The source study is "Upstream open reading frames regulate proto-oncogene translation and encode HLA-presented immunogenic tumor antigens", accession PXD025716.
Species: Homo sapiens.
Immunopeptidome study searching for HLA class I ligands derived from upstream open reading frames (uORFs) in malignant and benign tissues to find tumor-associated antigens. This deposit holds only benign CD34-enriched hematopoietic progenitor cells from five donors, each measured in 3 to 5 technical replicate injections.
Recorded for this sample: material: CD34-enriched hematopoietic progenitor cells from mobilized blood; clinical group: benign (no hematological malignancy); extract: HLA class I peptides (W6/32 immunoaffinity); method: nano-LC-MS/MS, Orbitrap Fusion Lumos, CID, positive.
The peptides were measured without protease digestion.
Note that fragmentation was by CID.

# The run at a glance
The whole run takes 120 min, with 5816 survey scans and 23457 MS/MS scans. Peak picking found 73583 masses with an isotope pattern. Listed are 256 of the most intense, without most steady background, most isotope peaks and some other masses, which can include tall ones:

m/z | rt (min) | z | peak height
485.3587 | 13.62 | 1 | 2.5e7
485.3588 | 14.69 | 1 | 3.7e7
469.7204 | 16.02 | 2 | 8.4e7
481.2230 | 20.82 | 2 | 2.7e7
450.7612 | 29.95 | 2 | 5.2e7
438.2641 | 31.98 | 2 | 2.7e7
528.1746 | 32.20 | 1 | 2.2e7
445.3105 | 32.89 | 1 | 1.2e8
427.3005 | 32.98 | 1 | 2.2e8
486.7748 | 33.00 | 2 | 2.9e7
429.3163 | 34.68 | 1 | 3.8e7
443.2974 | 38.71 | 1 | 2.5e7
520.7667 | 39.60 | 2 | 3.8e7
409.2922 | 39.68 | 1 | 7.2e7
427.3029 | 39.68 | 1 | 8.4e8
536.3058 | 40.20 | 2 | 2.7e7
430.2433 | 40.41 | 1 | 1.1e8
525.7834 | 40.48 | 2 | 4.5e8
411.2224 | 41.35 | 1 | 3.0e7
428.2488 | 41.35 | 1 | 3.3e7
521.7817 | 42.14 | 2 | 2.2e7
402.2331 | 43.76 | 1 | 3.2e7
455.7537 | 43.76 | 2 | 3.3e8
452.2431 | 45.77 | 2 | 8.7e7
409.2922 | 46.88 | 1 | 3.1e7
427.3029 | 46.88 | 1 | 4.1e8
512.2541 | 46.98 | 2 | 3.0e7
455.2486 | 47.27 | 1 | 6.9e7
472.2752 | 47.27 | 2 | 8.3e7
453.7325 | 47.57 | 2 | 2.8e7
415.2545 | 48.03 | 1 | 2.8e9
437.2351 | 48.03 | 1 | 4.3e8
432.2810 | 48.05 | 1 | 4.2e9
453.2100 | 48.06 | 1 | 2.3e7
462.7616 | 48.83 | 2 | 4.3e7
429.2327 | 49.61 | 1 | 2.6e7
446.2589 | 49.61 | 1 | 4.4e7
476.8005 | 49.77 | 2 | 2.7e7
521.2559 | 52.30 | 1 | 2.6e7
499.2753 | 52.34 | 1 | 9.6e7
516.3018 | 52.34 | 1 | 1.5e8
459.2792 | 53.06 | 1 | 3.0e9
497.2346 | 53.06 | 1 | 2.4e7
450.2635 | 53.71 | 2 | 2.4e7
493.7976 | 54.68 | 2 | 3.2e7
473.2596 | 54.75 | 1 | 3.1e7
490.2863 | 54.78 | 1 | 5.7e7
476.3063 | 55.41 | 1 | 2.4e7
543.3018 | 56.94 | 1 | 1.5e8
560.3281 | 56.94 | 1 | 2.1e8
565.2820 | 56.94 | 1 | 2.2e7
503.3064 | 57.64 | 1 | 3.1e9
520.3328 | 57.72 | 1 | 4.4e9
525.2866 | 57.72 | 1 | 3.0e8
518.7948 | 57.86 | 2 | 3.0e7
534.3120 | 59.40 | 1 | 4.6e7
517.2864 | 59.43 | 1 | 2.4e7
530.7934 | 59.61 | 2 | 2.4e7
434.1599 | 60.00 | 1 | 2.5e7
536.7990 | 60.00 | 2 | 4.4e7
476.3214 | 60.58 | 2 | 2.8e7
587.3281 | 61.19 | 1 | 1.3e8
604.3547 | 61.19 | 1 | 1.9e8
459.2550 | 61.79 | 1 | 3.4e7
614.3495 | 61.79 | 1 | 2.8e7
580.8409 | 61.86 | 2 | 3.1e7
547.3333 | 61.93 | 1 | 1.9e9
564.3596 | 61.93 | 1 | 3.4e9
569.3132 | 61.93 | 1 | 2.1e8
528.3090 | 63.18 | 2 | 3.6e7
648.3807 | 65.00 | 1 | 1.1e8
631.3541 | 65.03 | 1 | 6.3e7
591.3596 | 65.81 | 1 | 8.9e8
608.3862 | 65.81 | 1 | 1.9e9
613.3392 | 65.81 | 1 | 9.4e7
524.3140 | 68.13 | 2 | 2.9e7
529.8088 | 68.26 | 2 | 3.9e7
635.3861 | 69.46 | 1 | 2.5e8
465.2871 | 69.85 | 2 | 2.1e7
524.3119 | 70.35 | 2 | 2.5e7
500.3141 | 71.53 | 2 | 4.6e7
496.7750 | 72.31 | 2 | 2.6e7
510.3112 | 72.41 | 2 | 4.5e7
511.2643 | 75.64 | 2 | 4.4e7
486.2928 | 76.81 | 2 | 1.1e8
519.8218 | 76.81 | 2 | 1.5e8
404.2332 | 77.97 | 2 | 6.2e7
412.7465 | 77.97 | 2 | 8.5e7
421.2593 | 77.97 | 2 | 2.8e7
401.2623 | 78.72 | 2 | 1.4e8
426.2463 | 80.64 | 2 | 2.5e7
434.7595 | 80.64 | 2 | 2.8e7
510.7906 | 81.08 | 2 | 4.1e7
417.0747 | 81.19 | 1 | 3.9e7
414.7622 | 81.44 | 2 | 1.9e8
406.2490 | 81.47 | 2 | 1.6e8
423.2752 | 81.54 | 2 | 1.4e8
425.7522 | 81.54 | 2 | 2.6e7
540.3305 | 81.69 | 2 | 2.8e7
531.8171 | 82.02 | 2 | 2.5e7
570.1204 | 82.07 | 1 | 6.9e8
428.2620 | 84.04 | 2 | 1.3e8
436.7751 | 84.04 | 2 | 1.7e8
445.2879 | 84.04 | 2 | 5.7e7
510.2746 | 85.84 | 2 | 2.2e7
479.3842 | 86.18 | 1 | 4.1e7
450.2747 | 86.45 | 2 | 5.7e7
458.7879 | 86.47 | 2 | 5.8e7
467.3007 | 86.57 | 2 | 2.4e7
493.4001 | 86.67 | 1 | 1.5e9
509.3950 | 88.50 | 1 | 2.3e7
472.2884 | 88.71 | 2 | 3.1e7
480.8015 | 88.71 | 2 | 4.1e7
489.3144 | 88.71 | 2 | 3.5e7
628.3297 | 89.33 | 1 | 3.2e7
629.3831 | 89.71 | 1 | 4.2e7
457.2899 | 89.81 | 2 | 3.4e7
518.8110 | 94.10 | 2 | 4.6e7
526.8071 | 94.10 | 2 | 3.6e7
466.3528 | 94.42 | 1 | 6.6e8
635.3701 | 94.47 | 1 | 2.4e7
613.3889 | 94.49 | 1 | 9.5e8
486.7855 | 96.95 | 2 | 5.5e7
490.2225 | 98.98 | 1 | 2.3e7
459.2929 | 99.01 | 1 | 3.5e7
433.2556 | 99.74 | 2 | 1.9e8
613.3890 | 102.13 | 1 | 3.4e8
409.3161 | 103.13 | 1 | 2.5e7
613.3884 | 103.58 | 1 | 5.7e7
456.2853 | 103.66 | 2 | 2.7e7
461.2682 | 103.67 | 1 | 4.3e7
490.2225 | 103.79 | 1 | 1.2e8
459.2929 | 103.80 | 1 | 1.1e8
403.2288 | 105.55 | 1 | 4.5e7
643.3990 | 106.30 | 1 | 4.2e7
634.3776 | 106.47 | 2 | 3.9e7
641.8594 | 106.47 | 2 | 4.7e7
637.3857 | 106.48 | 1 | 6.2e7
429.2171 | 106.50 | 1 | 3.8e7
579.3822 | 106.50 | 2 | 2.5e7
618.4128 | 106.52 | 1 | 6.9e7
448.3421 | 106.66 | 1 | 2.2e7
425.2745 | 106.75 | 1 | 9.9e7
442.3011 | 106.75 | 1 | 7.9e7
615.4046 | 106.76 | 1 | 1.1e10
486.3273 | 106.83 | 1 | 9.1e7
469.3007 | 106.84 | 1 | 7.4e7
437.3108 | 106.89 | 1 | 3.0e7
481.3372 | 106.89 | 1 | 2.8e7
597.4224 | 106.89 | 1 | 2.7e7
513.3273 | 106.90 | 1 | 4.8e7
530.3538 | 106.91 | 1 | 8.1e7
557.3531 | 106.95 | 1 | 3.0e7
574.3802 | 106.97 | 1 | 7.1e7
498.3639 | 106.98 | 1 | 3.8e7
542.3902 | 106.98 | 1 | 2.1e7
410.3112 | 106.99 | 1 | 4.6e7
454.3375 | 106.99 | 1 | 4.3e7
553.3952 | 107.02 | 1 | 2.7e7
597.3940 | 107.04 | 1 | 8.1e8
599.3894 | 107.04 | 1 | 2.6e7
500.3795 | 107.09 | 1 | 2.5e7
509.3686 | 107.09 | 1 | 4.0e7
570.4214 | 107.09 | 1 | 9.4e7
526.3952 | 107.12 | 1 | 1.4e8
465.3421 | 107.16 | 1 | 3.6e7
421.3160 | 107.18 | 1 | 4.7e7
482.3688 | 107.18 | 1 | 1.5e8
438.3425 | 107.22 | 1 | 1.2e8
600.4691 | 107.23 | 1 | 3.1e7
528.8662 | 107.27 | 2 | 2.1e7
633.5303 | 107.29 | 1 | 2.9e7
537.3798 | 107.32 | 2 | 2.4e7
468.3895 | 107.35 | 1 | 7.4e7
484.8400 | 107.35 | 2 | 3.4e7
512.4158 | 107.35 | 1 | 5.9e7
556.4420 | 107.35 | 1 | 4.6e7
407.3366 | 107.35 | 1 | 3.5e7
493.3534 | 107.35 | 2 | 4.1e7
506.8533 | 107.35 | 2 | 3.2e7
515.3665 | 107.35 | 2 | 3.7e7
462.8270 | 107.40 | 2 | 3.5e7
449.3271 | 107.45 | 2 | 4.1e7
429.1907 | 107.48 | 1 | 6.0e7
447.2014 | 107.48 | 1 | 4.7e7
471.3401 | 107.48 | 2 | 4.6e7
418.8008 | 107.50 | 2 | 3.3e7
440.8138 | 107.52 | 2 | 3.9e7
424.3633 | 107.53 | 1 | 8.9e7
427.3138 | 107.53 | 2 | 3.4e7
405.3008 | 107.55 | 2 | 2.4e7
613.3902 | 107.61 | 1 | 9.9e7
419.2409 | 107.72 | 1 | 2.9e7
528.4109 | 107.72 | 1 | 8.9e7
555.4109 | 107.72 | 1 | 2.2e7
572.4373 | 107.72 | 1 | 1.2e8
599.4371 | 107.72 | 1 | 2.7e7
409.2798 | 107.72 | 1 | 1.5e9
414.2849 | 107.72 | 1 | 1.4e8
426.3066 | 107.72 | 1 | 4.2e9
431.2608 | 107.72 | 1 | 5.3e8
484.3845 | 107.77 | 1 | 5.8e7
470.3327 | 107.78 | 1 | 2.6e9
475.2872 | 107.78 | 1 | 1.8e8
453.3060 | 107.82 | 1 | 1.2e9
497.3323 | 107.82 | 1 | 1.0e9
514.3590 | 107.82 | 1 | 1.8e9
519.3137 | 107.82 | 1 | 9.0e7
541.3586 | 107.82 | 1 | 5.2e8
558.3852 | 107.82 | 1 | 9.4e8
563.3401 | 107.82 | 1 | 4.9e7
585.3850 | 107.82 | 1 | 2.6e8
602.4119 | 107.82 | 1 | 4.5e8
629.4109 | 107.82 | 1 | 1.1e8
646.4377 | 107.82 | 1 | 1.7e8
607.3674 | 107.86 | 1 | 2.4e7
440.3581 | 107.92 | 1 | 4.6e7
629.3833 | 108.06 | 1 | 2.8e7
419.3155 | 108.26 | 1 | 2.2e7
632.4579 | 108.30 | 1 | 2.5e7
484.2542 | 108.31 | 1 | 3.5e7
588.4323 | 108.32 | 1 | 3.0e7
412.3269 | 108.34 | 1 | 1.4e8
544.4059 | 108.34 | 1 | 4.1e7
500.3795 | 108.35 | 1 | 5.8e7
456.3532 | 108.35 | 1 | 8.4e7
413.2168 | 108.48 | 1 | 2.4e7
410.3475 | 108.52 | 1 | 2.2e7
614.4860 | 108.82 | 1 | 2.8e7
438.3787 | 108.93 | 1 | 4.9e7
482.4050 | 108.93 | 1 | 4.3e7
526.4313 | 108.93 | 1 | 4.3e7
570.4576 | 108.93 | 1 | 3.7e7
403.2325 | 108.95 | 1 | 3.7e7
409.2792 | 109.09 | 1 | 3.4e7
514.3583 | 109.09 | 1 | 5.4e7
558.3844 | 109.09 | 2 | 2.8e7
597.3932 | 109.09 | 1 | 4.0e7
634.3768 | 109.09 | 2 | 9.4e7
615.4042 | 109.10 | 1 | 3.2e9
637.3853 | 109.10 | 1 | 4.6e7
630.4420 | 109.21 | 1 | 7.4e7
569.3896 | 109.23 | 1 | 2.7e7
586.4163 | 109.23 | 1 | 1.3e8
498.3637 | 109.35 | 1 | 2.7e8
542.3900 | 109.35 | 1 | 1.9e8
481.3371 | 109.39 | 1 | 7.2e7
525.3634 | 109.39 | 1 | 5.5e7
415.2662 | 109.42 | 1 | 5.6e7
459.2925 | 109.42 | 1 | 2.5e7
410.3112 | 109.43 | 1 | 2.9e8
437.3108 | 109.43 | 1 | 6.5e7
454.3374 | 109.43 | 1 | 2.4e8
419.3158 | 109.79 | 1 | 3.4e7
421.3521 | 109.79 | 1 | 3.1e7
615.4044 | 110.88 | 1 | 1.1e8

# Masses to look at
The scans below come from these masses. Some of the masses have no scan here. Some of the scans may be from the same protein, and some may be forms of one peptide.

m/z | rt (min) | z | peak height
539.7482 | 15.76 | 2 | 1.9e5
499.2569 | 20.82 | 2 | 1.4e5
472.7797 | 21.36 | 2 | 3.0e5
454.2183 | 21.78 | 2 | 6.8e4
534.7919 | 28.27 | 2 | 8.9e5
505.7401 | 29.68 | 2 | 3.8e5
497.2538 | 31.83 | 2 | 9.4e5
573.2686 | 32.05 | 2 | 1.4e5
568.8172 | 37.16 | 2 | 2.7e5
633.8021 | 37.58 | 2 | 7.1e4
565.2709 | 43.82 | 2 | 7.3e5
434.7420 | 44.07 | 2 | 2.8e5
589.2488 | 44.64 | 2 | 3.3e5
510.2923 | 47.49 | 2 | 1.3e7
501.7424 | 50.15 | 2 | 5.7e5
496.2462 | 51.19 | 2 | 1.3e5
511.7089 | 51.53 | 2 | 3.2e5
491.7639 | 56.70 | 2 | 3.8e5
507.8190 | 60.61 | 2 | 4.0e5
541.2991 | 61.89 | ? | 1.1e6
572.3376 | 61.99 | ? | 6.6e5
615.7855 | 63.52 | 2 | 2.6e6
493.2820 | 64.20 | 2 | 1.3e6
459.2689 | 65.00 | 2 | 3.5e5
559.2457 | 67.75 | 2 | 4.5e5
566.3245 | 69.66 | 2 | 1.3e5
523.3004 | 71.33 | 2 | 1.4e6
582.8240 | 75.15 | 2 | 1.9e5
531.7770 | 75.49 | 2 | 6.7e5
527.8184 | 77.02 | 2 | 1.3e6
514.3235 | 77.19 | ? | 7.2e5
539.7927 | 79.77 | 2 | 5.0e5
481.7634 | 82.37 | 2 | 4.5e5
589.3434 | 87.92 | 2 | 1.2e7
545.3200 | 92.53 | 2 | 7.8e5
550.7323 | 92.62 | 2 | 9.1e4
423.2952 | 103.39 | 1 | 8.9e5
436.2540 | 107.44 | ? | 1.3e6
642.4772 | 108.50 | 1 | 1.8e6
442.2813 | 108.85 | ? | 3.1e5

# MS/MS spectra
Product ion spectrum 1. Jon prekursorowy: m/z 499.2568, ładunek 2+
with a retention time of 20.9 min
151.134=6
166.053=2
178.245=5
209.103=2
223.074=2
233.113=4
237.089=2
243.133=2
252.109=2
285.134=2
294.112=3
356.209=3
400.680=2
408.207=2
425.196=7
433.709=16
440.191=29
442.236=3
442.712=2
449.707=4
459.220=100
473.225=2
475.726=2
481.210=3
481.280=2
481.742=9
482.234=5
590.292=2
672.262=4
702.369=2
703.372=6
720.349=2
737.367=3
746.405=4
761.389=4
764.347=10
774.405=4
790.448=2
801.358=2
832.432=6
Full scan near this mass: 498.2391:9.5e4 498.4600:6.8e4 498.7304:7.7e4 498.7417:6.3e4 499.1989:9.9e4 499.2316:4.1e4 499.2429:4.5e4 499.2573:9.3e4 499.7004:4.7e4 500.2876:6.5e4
Peak annotations:
590.292  y5
746.405  y6 +R
442.236  y7++ +H
252.109  b2 +NH
408.207  b3 +R
737.367  b6 +LSE
433.709  b7++ +E
243.133  y2-H2O
720.349  b6-NH3
425.196  b7-NH3++
Peptide call: NHRLSEEL
Conf.: very strong, 99%
Alternatives: none close

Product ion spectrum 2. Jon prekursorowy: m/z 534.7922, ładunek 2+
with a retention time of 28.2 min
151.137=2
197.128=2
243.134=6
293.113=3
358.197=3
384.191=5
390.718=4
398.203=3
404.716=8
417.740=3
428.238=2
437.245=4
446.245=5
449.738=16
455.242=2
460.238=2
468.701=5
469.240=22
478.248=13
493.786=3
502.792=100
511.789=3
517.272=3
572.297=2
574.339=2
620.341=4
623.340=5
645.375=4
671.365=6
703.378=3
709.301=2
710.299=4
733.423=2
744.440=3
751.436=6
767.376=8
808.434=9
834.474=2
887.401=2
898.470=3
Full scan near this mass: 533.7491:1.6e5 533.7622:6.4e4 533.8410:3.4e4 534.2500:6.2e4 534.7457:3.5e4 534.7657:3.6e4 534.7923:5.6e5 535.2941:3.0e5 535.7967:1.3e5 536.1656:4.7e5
Peak annotations:
623.340  y5
751.436  y6 +K
898.470  y7 +M[Oxidation]
449.738  y7++
446.245  b4
574.339  b5 +K
645.375  b6 +A
808.434  b7 +Y
469.240  b8++ +E
243.134  y2-H2O
733.423  y6-H2O
834.474  y7-CH4SO
417.740  y7-CH4SO++
428.238  b4-H2O
744.440  b7-CH4SO
460.238  b8-H2O++
502.792  precursor-CH4SO++
Peptide call: GLM[Oxidation]KKAYEL
Conf.: strong, 85%
Alternatives: GIM[Oxidation]KKAYEL - very weak, 15%
These differ only by I and L, which have the same mass.

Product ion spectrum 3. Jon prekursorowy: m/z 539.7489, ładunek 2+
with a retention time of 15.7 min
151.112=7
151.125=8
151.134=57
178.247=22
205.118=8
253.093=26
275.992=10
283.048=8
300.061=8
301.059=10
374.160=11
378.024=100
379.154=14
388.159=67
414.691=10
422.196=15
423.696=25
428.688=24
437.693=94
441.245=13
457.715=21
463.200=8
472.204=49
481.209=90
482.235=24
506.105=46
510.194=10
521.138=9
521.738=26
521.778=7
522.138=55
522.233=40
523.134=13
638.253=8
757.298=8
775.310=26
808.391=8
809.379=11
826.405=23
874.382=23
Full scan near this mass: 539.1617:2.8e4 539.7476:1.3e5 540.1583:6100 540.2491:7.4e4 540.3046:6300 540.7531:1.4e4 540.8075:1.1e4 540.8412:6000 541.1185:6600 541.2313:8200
Peak annotations:
205.118  y2 +SV
441.245  y4 +HV
826.405  y7 +QEQ
482.235  y8++ +H
253.093  b2 +DH
510.194  b4 +QE
638.253  b5 +Q
775.310  b6 +H
388.159  b6++
874.382  b7 +V
437.693  b7++
481.209  b8++ +S
808.391  y7-H2O
809.379  y7-NH3
757.298  b6-H2O
379.154  b6-H2O++
428.688  b7-H2O++
472.204  b8-H2O++
Peptide call: DHQEQHVSV
Conf.: very strong, 99%
Alternatives: none close

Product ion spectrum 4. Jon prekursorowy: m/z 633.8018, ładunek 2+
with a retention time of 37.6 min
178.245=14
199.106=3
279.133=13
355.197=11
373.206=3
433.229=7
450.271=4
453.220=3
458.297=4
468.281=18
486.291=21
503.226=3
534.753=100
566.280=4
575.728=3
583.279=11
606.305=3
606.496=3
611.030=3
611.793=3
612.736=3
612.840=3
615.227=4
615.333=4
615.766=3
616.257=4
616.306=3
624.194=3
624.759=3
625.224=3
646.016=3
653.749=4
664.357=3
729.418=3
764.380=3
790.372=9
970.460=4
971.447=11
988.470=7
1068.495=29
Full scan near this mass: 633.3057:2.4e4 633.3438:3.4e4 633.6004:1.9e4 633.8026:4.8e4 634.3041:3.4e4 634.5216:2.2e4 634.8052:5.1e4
Peak annotations:
279.133  y2 +PY
503.226  y4 +SH
971.447  y8
1068.495  y9 +P
534.753  y9++
583.279  y10++ +P
199.106  b2 +TP
764.380  b7
988.470  b9 +SH
970.460  b9-H2O
566.280  PPIEE internal
Peptide call: TPPPIEESHPY
Conf.: very strong, 99%
Alternatives: none close

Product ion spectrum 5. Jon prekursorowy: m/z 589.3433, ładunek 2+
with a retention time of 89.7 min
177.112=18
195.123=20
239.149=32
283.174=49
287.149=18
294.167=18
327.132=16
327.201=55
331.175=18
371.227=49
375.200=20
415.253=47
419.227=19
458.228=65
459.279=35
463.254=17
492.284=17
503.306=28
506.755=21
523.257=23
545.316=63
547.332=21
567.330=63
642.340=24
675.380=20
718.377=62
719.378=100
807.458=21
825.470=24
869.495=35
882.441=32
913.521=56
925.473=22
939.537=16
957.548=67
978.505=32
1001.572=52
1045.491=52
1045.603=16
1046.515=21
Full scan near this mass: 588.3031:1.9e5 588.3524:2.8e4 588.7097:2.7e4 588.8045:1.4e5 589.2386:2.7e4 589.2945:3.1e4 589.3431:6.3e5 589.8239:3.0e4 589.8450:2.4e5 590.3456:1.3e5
Peak annotations: no ion series assigned
Peptide call: unidentified

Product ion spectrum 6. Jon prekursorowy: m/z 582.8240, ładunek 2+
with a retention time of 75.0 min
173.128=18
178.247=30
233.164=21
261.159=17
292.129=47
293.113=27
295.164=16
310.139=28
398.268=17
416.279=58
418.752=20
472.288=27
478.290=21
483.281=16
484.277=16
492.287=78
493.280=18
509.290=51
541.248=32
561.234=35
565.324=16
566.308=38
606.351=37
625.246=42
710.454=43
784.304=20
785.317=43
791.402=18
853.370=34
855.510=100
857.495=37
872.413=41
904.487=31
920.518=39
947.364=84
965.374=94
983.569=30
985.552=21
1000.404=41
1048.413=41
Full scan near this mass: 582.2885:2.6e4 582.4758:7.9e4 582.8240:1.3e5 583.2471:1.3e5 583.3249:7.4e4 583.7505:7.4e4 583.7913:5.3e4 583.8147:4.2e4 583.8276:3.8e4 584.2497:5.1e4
Peak annotations:
310.139  y2 +QY
920.518  y7
509.290  y8++ +P
855.510  b7
983.569  b8 +Q
492.287  b8++
292.129  y2-H2O
293.113  y2-NH3
483.281  b8-H2O++
Peptide call: FPDLRLIQY
Conf.: very strong, 99%
Alternatives: none close
Likely also present: YMFVDENTF/2 at m/z 583.25, with b4 541.248, y5 625.246, b6 785.317, b8 1000.404

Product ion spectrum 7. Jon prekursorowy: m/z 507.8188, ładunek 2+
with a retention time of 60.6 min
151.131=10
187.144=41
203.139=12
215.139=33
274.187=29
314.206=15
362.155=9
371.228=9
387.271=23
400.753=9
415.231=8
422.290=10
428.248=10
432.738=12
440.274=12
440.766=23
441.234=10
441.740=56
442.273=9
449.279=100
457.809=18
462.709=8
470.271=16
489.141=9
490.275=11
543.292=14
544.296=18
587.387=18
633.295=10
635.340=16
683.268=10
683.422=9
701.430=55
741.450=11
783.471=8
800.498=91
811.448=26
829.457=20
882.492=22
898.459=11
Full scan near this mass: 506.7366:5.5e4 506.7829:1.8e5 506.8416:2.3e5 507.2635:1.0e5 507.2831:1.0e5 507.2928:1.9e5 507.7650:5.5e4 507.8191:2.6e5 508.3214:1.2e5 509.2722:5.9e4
Peak annotations:
274.187  y2 +RV
387.271  y3 +I
587.387  y5 +SL
701.430  y6 +N
800.498  y7 +V
400.753  y7++
215.139  b2 +TL
314.206  b3 +V
428.248  b4 +N
741.450  b7 +SLI
449.279  b8++ +R
683.422  y6-H2O
783.471  y7-NH3
440.274  b8-H2O++
440.766  b8-NH3++
187.144  a2
Peptide call: TLVNSLIRV
Conf.: very strong, 99%
Alternatives: none close

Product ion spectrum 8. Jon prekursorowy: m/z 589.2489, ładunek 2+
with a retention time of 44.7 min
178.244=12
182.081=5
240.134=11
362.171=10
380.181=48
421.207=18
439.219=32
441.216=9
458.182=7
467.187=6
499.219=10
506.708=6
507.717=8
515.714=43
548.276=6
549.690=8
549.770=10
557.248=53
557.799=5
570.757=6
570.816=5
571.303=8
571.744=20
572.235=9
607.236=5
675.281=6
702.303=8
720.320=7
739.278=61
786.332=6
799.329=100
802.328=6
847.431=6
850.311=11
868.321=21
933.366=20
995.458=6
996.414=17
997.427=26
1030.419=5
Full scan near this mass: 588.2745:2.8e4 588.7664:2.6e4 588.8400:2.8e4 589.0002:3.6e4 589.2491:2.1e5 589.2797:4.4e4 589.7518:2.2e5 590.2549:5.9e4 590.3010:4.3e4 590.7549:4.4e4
Peak annotations:
182.081  y1 +Y
439.219  y3 +EK
786.332  y6 +TMD
933.366  y7 +M[Oxidation]
467.187  y7++
1030.419  y8 +P
515.714  y8++
739.278  b6
868.321  b7 +E
996.414  b8 +K
421.207  y3-H2O
458.182  y7-H2O++
506.708  y8-H2O++
675.281  b6-CH4SO
850.311  b7-H2O
557.248  precursor-CH4SO++
Peptide call: FPM[Oxidation]TMDEKY
Conf.: moderate, 75%
Alternatives: FPMTM[Oxidation]DEKY - very weak, 20%
Same sequence; the site is what is uncertain.
Likely also present: M[Oxidation]PVDPNEPTY/2 at m/z 589.75, with y3 380.181, y6 720.320, b7 799.329, b9 997.427

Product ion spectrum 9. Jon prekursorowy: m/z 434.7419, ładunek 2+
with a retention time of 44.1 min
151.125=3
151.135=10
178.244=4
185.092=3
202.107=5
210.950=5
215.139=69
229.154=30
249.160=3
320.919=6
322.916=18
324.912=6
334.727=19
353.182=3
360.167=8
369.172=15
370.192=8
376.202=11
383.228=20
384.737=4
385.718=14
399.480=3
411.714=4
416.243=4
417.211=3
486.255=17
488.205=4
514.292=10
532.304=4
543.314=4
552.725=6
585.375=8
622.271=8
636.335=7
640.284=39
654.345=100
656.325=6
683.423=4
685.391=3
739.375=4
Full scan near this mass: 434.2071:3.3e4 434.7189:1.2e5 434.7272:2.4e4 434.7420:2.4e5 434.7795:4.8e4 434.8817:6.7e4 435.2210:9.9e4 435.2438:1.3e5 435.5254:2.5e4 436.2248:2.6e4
Peak annotations:
215.139  y2 +PV
383.228  y4 +PA
656.325  y7 +GSE
486.255  b5
654.345  b7 +PA
636.335  b7-H2O
Peptide call: VLGSEPAPV
Conf.: strong, 90%
Alternatives: none close

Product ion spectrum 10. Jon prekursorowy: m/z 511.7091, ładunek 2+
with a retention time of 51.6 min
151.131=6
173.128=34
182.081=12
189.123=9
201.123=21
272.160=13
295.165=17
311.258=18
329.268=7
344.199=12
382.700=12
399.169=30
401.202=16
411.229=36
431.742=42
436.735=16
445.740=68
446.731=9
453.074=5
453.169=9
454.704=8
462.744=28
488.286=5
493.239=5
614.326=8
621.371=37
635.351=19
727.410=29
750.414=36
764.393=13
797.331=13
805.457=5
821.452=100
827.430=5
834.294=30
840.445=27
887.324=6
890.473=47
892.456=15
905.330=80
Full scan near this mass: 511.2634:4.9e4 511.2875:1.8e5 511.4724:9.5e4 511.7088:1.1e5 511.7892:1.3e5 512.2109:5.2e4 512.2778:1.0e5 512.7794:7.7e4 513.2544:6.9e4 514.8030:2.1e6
Peak annotations:
189.123  y2 +AV
834.294  b7
905.330  b8 +A
887.324  b8-H2O
Peptide call: YGYDDGYAV
Conf.: strong, 90%
Alternatives: none close
Likely also present: SLAEGRLYL/2 at m/z 511.29, with b2 201.123, b3 272.160, y2 295.165, b4 401.202, b6 614.326, y5 621.371, b7 727.410, y6 750.414, y7 821.452, b8 890.473

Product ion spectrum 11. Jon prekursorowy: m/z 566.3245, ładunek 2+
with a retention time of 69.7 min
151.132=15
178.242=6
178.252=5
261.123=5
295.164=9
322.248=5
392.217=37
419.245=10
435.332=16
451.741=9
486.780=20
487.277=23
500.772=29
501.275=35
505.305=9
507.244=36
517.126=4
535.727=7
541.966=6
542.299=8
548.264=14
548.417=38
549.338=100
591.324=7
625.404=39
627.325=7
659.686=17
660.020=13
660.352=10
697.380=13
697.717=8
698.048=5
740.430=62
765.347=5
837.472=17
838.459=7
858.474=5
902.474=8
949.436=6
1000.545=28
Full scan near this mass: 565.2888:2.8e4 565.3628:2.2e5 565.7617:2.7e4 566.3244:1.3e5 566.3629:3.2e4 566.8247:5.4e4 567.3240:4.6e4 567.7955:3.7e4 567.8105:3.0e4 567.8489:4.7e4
Peak annotations:
295.164  y2 +YL
392.217  y3 +P
507.244  y4 +D
625.404  b5
740.430  b6 +D
419.245  b7++ +P
1000.545  b8 +Y
500.772  b8++
501.275  b8++ M+1
Peptide call: RLLEIDPYL
Conf.: very strong, 99%
Alternatives: none close

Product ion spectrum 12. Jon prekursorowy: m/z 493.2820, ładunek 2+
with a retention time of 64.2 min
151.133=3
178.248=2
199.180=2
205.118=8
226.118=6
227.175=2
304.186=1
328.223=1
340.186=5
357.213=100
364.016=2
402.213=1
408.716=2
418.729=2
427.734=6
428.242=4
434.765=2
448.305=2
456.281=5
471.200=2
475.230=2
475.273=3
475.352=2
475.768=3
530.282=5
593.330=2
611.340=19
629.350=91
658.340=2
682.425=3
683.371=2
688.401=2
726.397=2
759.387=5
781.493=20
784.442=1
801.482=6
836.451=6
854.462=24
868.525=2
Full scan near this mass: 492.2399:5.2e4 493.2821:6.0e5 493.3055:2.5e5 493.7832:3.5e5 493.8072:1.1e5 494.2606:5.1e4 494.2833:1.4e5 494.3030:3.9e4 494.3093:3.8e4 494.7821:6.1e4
Peak annotations:
357.213  y3 +PQI
456.281  y4 +V
658.340  y6 +SD
759.387  y7 +T
227.175  b2 +IL
328.223  b3 +T
530.282  b5 +SD
629.350  b6 +V
726.397  b7 +P
854.462  b8 +Q
340.186  y3-NH3
611.340  b6-H2O
836.451  b8-H2O
199.180  a2
226.118  PQ internal
Peptide call: ILTSDVPQI
Conf.: very strong, 99%
Alternatives: none close
Likely also present: ALLDRIVSV/2 at m/z 493.31, with y2 205.118, y3 304.186, b6 682.425, y6 688.401, b7 781.493, y7 801.482, b8 868.525

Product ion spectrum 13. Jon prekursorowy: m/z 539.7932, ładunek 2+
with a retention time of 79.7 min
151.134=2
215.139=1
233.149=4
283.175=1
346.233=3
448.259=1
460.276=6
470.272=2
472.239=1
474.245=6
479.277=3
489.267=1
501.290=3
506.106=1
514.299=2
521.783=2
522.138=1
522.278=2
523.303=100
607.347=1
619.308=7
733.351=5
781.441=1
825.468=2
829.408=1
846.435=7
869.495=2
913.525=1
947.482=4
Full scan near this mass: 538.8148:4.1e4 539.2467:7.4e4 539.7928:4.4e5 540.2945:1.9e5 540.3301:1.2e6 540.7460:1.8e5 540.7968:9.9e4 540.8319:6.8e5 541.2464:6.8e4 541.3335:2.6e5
Peak annotations:
233.149  y2 +TL
346.233  y3 +I
460.276  y4 +N
607.347  y5 +F
215.139  b2 +TL
472.239  b4 +QE
619.308  b5 +F
733.351  b6 +N
846.435  b7 +I
947.482  b8 +T
829.408  b7-NH3
Peptide call: TLQEFNITL
Conf.: very strong, 99%
Alternatives: none close

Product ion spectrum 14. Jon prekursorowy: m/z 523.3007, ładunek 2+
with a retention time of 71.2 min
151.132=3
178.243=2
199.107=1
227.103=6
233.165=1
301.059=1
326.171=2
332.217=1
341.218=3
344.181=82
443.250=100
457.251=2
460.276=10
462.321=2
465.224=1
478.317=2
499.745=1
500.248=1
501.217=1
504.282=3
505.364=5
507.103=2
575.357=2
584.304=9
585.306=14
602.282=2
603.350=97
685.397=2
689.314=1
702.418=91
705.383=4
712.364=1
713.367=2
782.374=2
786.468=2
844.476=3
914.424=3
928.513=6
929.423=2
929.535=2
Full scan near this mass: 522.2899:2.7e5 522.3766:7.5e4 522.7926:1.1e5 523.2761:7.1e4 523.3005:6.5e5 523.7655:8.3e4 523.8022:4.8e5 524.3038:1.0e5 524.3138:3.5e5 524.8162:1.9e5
Peak annotations:
344.181  y3 +PEV
443.250  y4 +V
705.383  y6 +YV
341.218  b3 +VLQ
504.282  b4 +Y
603.350  b5 +V
702.418  b6 +V
928.513  b8 +PE
326.171  y3-H2O
685.397  b6-NH3
575.357  a5
199.107  PE-CO internal
227.103  PE internal
Peptide call: VLQYVVPEV
Conf.: very strong, 99%
Alternatives: none close
Likely also present: GLQDGLQITV/2 at m/z 522.29, with y3 332.217, y4 460.276, b6 584.304, b7 712.364

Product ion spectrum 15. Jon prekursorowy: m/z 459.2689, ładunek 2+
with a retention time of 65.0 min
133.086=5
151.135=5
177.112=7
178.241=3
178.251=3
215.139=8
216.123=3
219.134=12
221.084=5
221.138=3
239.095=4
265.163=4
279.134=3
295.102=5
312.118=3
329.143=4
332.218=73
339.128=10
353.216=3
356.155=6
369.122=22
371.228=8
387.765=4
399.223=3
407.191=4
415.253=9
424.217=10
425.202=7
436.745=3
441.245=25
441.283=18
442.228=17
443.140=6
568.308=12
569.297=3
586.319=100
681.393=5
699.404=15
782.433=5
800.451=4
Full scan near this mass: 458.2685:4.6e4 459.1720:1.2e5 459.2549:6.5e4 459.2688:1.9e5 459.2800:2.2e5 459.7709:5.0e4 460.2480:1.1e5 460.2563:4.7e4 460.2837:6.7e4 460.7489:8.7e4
Peak annotations:
219.134  y2 +TV
332.218  y3 +I
586.319  b6
699.404  b7 +I
800.451  b8 +T
568.308  b6-H2O
569.297  b6-NH3
681.393  b7-H2O
782.433  b8-H2O
215.139  IT internal
Peptide call: SLNTGIITV
Conf.: strong, 90%
Alternatives: ELKNTITV - very weak, 10%
Different peptides fit this precursor.

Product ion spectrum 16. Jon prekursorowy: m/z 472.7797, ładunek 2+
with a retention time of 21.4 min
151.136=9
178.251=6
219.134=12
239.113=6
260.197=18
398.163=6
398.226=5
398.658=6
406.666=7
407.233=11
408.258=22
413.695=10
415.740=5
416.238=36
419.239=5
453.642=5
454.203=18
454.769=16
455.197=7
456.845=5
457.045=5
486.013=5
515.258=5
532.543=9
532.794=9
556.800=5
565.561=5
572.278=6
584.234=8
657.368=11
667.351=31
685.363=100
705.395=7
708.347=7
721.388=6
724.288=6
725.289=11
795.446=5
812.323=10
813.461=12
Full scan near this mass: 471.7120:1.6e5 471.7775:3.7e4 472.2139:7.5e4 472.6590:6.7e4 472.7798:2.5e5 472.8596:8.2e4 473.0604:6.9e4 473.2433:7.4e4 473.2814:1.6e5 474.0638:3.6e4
Peak annotations:
260.197  y2 +KL
408.258  y7++
515.258  b4
572.278  b5 +G
685.363  b6 +I
813.461  b7 +K
407.233  b7++
667.351  b6-H2O
795.446  b7-H2O
398.226  b7-H2O++
657.368  a6
Peptide call: ERTQGIKL
Conf.: very strong, 99%
Alternatives: none close

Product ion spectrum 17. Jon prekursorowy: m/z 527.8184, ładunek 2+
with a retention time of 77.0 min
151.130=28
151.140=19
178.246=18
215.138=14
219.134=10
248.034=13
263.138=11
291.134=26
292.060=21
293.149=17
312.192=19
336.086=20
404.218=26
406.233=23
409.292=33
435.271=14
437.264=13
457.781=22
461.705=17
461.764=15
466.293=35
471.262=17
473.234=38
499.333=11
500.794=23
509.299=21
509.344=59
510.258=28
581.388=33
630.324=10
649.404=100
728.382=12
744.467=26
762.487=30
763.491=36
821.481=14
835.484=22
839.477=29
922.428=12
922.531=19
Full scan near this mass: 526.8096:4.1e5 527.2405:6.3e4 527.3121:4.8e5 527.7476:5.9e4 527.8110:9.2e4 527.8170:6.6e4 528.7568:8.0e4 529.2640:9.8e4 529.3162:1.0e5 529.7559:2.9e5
Peak annotations:
509.299  y4
Peptide call: YLLRTLLY
Conf.: weak, 60%
Alternatives: none close

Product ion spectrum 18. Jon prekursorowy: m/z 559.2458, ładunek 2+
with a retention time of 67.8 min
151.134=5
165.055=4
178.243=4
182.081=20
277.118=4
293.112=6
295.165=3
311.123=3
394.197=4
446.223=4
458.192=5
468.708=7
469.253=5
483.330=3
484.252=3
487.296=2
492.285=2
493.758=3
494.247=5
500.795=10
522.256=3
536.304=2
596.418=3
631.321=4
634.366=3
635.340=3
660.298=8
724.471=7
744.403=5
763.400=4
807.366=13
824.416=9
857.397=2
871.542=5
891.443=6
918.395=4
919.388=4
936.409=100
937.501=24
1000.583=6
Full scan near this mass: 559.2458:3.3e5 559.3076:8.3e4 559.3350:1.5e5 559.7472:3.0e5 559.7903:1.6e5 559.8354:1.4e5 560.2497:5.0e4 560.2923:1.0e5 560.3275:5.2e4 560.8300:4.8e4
Peak annotations:
182.081  y1 +Y
311.123  y2 +E
458.192  y3 +F
660.298  b6
807.366  b7 +F
936.409  b8 +E
293.112  y2-H2O
918.395  b8-H2O
919.388  b8-NH3
277.118  FE internal
Peptide call: QPGTFEFEY
Conf.: strong, 90%
Alternatives: none close

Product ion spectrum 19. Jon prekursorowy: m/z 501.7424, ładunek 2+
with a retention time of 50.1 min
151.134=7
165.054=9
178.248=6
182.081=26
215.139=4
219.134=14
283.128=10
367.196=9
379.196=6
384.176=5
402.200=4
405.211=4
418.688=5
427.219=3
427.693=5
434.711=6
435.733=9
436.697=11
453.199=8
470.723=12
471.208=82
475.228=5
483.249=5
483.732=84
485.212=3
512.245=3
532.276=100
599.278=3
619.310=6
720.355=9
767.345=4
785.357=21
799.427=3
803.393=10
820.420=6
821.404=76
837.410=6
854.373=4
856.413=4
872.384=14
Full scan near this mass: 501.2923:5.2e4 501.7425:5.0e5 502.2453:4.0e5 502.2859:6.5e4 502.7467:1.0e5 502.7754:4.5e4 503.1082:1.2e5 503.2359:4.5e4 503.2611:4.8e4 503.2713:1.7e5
Peak annotations:
182.081  y1 +Y
283.128  y2 +T
384.176  y3 +T
471.208  y4 +S
532.276  b5
619.310  b6 +S
720.355  b7 +T
821.404  b8 +T
453.199  y4-H2O
803.393  b8-H2O
Peptide call: YPSAISTTY
Conf.: very strong, 99%
Alternatives: none close

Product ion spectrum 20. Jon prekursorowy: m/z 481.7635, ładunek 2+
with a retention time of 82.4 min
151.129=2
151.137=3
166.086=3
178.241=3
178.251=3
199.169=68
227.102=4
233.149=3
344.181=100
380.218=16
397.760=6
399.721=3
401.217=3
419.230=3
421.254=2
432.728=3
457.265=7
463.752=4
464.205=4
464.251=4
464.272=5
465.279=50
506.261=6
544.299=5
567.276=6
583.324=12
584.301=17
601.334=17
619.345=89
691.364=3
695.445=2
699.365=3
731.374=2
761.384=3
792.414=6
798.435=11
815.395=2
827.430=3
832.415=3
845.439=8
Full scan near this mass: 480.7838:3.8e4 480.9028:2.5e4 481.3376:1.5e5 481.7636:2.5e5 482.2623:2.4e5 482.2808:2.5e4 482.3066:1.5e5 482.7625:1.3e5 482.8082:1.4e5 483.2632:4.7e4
Peak annotations:
344.181  y3 +PDI
457.265  y4 +I
544.299  y5 +S
419.230  b4
506.261  b5 +S
619.345  b6 +I
401.217  b4-H2O
601.334  b6-H2O
Peptide call: TIFGSIPDI
Conf.: strong, 90%
Alternatives: none close
Likely also present: ALDNGLFTL/2 at m/z 482.26, with y2 233.149, y3 380.218, b6 584.301, b7 731.374, b8 832.415

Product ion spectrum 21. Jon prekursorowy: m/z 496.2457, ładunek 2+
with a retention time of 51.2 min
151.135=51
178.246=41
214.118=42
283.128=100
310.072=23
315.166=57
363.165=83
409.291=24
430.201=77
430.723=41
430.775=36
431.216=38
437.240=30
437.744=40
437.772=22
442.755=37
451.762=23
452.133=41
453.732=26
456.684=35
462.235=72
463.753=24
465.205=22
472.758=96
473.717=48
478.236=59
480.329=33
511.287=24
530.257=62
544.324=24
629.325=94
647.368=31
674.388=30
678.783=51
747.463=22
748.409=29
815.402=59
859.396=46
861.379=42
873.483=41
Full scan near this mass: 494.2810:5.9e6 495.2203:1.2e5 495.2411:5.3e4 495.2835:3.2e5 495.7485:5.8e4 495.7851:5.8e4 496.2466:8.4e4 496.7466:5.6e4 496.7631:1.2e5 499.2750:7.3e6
Peak annotations:
363.165  y3 +WSA
462.235  y4 +V
315.166  b3 +SLN
530.257  b5 +SQ
629.325  b6 +V
815.402  b7 +W
Peptide call: SLNSQVWSA
Conf.: very strong, 99%
Alternatives: none close

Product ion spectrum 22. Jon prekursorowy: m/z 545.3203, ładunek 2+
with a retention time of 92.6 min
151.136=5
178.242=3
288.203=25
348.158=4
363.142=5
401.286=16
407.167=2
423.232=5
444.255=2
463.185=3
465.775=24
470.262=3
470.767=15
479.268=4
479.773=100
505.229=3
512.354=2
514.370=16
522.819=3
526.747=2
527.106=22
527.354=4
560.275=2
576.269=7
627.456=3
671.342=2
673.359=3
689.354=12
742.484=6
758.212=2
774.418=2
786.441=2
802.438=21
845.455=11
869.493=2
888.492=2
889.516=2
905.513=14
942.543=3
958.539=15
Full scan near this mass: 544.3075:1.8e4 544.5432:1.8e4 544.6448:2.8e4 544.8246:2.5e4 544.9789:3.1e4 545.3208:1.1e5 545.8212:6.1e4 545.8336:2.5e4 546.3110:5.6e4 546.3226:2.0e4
Peak annotations:
288.203  y2 +RL
401.286  y3 +L
514.370  y4 +L
627.456  y5 +I
463.185  b4
576.269  b5 +I
689.354  b6 +L
802.438  b7 +L
958.539  b8 +R
479.773  b8++
671.342  b6-H2O
470.767  b8-H2O++
348.158  a3
Peptide call: VM[Oxidation]ESILLRL
Conf.: strong, 95%
Alternatives: none close

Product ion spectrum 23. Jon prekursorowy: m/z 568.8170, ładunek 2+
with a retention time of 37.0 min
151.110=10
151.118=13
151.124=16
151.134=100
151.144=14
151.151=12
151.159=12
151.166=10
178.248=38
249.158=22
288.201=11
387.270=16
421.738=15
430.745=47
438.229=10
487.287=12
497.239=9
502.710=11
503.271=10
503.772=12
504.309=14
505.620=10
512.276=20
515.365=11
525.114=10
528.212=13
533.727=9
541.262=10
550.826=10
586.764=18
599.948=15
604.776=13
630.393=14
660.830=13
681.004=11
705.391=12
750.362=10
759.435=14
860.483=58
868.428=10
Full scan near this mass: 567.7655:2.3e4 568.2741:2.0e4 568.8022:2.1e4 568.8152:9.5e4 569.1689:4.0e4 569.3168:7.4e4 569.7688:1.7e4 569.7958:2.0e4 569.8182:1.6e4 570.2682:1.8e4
Peak annotations:
288.201  y2 +RL
515.365  y4 +VK
630.393  y5 +D
759.435  y6 +E
860.483  y7 +T
430.745  y7++
487.287  y8++ +L
503.271  b8++
421.738  y7-H2O++
249.158  a2
503.772  b8++ M+1
Peptide call: YLTEDVKRL
Conf.: very strong, 98%
Alternatives: none close

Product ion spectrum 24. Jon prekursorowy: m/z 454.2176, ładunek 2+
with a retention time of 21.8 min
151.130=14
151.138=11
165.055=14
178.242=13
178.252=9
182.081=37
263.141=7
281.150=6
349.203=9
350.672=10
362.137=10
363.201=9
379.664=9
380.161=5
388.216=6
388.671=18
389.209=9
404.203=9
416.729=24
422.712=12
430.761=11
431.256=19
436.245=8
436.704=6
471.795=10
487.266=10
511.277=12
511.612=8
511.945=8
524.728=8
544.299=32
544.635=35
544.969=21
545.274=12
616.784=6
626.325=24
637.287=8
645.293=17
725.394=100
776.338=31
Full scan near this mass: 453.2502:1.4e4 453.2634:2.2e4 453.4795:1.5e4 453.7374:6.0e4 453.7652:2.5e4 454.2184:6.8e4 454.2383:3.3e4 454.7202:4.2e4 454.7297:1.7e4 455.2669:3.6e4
Peak annotations:
263.141  y2 +ML
637.287  y6
645.293  b6
776.338  b7 +M
388.671  b7++
379.664  b7-H2O++
380.161  b7-NH3++
Peptide call: NRTGSEML
Conf.: strong, 90%
Alternatives: none close

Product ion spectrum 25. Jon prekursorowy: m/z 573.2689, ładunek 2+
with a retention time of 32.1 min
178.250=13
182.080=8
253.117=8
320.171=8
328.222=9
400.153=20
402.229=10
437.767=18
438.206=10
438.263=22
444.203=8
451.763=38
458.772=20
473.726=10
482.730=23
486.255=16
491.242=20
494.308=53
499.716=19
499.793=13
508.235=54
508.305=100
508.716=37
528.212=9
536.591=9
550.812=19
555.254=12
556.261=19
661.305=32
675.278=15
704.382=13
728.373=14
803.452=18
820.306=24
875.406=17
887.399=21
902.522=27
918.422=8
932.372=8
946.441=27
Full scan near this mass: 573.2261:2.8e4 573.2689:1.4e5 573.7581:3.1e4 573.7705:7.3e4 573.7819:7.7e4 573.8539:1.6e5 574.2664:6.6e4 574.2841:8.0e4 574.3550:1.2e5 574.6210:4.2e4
Peak annotations:
182.080  y1 +Y
253.117  y2 +A
400.153  y3 +M[Oxidation]
528.212  y4 +Q
675.278  y5 +F
482.730  b8++
728.373  b6-H2O
875.406  b7-H2O
438.206  b7-H2O++
946.441  b8-H2O
473.726  b8-H2O++
Peptide call: EVNKFQM[Oxidation]AY
Conf.: very strong, 99%
Alternatives: none close

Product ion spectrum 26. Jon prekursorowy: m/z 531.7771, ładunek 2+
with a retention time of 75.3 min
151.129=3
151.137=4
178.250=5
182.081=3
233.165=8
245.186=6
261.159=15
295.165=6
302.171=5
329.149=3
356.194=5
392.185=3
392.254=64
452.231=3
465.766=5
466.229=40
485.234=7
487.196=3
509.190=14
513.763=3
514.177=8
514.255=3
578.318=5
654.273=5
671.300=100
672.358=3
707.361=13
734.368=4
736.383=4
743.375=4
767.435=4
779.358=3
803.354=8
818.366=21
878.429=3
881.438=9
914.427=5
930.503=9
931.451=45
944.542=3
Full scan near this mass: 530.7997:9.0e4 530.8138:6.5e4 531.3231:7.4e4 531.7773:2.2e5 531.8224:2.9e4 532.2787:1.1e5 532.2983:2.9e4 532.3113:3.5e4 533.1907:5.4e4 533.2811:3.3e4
Peak annotations:
245.186  y2 +LL
392.254  y3 +F
578.318  y5 +GE
707.361  y6 +E
356.194  b3 +NLQ
485.234  b4 +E
671.300  b6 +GE
818.366  b7 +F
931.451  b8 +L
654.273  b6-NH3
914.427  b8-NH3
233.165  FL-CO internal
261.159  FL internal
Peptide call: NLQEGEFLL
Conf.: very strong, 99%
Alternatives: none close

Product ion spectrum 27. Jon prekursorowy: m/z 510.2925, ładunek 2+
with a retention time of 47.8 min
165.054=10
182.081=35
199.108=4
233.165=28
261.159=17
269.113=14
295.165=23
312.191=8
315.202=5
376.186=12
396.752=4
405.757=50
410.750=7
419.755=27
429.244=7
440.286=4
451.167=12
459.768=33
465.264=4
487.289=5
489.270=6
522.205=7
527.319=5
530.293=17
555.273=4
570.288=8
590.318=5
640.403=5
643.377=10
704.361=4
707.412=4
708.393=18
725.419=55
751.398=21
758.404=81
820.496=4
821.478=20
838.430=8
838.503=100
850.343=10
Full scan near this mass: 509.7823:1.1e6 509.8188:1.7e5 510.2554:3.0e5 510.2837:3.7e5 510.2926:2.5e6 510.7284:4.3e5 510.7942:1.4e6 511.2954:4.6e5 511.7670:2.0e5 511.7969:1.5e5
Peak annotations:
182.081  y1 +Y
295.165  y2 +L
708.393  y6
821.478  y7 +I
459.768  y8++ +P
199.108  b2 +TP
312.191  b3 +I
440.286  b4 +K
725.419  b7 +DGI
838.503  b8 +L
419.755  b8++
707.412  b7-H2O
820.496  b8-H2O
410.750  b8-H2O++
Peptide call: TPIKDGILY
Conf.: very strong, 99%
Alternatives: none close

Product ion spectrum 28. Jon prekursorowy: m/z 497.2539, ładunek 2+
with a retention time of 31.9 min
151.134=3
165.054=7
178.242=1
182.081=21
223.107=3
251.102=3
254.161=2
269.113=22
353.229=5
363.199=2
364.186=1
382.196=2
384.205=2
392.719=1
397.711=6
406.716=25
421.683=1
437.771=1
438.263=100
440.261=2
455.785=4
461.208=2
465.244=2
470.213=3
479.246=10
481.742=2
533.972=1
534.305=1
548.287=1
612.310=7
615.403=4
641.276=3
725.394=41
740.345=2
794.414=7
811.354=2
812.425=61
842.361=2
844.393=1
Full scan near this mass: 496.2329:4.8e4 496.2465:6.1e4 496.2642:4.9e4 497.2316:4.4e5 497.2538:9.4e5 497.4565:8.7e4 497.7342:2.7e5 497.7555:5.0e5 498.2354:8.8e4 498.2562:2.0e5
Peak annotations:
182.081  y1 +Y
269.113  y2 +S
382.196  y3 +L
641.276  y6 +SGD
740.345  y7 +V
254.161  b2 +RP
353.229  b3 +V
440.261  b4 +S
612.310  b6 +GD
725.394  b7 +L
363.199  b7++
812.425  b8 +S
406.716  b8++
251.102  y2-H2O
364.186  y3-H2O
794.414  b8-H2O
397.711  b8-H2O++
Peptide call: RPVSGDLSY
Conf.: very strong, 99%
Alternatives: none close

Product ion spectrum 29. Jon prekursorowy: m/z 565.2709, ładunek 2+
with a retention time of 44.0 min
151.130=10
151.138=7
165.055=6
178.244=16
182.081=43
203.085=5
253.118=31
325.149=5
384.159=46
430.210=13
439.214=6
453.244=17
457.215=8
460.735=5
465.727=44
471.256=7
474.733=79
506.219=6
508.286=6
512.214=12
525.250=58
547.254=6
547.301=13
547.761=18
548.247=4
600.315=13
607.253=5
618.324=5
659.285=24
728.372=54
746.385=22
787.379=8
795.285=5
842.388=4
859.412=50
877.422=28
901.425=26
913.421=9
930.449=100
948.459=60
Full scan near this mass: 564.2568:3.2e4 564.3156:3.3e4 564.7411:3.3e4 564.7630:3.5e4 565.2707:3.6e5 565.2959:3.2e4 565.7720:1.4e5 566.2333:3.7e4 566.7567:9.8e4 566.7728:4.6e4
Against scan 25, this peptide measures about 16.00 Da lighter. Recurring here: scan 25's y1 and y2. Moved by the same mass, divided by the ion's charge: scan 25's b8++ to 474.733, y3 to 384.159, y4 to 512.214, y5 to 659.285.
Peak annotations:
182.081  y1 +Y
253.118  y2 +A
384.159  y3 +M
512.214  y4 +Q
659.285  y5 +F
787.379  y6 +K
901.425  y7 +N
471.256  b4
618.324  b5 +F
746.385  b6 +Q
877.422  b7 +M
439.214  b7++
948.459  b8 +A
474.733  b8++
325.149  b3-H2O
453.244  b4-H2O
600.315  b5-H2O
728.372  b6-H2O
859.412  b7-H2O
430.210  b7-H2O++
930.449  b8-H2O
465.727  b8-H2O++
203.085  MA internal
Peptide call: EVNKFQMAY
Conf.: very strong, 99%
Alternatives: none close

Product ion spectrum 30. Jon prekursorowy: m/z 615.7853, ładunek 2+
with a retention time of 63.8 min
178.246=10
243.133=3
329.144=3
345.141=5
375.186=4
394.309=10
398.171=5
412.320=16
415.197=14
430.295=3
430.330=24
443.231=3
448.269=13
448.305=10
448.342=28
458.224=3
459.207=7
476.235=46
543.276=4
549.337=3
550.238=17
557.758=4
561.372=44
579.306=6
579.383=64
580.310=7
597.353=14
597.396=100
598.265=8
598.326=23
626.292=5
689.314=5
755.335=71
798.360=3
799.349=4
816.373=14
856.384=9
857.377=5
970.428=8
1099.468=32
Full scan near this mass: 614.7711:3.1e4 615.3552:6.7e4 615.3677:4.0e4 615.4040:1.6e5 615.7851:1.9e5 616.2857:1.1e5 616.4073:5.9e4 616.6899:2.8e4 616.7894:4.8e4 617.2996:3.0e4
Peak annotations:
375.186  y3 +NEI
476.235  y4 +T
816.373  y7 +PNE
415.197  b3 +WLD
626.292  b5 +PN
755.335  b6 +E
856.384  b7 +T
970.428  b8 +N
1099.468  b9 +E
243.133  y2-H2O
458.224  y4-H2O
459.207  y4-NH3
798.360  y7-H2O
799.349  y7-NH3
345.141  NET internal
Peptide call: WLDPNETNEI
Conf.: very strong, 99%
Alternatives: none close

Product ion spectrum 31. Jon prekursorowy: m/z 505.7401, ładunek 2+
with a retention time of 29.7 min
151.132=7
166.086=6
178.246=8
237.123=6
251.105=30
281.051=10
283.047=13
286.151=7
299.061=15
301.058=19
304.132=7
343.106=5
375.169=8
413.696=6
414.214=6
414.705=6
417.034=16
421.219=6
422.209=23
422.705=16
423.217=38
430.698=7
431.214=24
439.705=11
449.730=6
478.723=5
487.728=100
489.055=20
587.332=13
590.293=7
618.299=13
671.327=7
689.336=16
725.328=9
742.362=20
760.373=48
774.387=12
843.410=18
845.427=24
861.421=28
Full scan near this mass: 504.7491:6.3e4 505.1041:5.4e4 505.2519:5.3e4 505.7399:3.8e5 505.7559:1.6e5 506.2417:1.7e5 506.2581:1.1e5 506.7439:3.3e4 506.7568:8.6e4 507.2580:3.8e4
Peak annotations:
251.105  y2 +TM
725.328  y7
286.151  b2 +ER
618.299  b5 +FGQ
689.336  b6 +A
760.373  b7 +A
861.421  b8 +T
431.214  b8++
304.132  y3-H2O
375.169  y4-H2O
671.327  b6-H2O
742.362  b7-H2O
843.410  b8-H2O
422.209  b8-H2O++
422.705  b8-NH3++
Peptide call: ERFGQAATM
Conf.: very strong, 99%
Alternatives: none close

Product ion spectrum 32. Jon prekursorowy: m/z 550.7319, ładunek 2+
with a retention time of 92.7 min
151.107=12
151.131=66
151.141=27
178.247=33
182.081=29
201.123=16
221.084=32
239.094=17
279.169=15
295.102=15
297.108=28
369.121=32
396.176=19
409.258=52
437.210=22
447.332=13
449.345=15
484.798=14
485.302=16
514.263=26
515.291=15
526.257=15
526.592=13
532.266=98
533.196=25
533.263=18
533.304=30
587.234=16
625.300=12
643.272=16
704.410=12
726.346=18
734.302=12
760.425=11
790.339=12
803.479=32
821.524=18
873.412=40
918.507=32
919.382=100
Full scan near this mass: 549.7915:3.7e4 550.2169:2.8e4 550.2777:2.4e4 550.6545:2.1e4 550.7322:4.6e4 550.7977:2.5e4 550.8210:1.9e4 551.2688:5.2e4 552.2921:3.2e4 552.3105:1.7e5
Relative to scan 18, this peptide measures about 17.03 Da lighter. Recurring here: scan 18's y1. Shifted by that mass: scan 18's b6 to 643.272, b7 to 790.339, b8 to 919.382.
Peak annotations:
182.081  y1 +Y
587.234  y4 +EFE
734.302  y5 +F
643.272  b6
790.339  b7 +F
919.382  b8 +E
Peptide call: [Gln->pyro-Glu]-QPGTFEFEY
Conf.: very strong, 99%
Alternatives: none close

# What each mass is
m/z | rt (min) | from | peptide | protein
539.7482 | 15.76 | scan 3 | DHQEQHVSV | TPR
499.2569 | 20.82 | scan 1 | NHRLSEEL | USF1
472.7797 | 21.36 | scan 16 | ERTQGIKL | PSME4
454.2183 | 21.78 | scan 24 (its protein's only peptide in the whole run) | NRTGSEML | NOP9 (rests on one peptide)
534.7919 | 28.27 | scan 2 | GLM[Oxidation]KKAYEL | MEF2C (or a close relative)
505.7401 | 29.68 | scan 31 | ERFGQAATM | NONO
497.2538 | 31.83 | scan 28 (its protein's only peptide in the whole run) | RPVSGDLSY | LEMD3 (rests on one peptide)
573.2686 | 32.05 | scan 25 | EVNKFQM[Oxidation]AY | SRP14
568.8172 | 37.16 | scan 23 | YLTEDVKRL | TPR
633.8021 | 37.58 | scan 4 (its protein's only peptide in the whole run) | TPPPIEESHPY | BPGM (rests on one peptide)
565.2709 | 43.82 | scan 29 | EVNKFQMAY | SRP14
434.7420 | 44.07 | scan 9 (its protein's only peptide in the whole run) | VLGSEPAPV | PLEKHO2 (rests on one peptide)
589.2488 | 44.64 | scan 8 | FPM[Oxidation]TMDEKY (site uncertain) | CUL3
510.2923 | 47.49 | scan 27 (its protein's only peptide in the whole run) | TPIKDGILY | DOK3 (rests on one peptide)
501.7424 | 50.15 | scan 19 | YPSAISTTY | MEF2C
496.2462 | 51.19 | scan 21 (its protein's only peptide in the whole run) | SLNSQVWSA | EHMT1 (rests on one peptide)
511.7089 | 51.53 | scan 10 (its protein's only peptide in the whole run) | YGYDDGYAV | HNRNPR (rests on one peptide)
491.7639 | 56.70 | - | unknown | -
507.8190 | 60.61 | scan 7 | TLVNSLIRV | DENND5A
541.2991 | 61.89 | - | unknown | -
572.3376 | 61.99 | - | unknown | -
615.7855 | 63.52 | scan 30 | WLDPNETNEI | RPL19
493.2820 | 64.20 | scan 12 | ILTSDVPQI | PPP6R1
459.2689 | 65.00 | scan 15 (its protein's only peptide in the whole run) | SLNTGIITV | ADAM10 (rests on one peptide)
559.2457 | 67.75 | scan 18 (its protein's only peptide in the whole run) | QPGTFEFEY | PSPC1 (rests on one peptide)
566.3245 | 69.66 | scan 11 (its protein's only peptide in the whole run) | RLLEIDPYL | GBE1 (rests on one peptide)
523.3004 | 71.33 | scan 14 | VLQYVVPEV | EIF3A
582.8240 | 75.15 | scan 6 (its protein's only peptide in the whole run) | FPDLRLIQY | SRCAP (rests on one peptide)
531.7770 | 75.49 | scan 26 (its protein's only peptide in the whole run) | NLQEGEFLL | AHR (rests on one peptide)
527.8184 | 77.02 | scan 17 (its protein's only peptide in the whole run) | YLLRTLLY (uncertain) | TMEM102, if the peptide is right (rests on one peptide)
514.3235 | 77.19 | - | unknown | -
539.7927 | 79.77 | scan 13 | TLQEFNITL | DENND5A
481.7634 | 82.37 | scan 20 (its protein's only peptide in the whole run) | TIFGSIPDI | ECT2 (rests on one peptide)
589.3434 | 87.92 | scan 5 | likely an ethoxylated polymer, one of a series with steps of C2H4O | -
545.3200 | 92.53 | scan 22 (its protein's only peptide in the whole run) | VM[Oxidation]ESILLRL | ANKRD62 (rests on one peptide)
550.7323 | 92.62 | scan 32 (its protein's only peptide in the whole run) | [Gln->pyro-Glu]-QPGTFEFEY | PSPC1 (rests on one peptide)
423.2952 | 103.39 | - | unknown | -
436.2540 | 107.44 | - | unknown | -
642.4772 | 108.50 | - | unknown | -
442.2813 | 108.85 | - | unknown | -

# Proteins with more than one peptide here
- Scans 2 and 19: 2 peptides of Myocyte-specific enhancer factor 2C (MEF2C, Q06413). These scans cover residues 27-35 and 311-319 of its 473 residues. 1 of the peptides could also come from a close relative.
- Scans 3 and 23: 2 peptides of Nucleoprotein TPR (TPR, P12270). These scans cover residues 140-148 and 1465-1473 of its 2363 residues.
- Scans 7 and 13: 2 peptides of DENN domain-containing protein 5A (DENND5A, Q6IQ26). These scans cover residues 1258-1266 and 1269-1277 of its 1287 residues.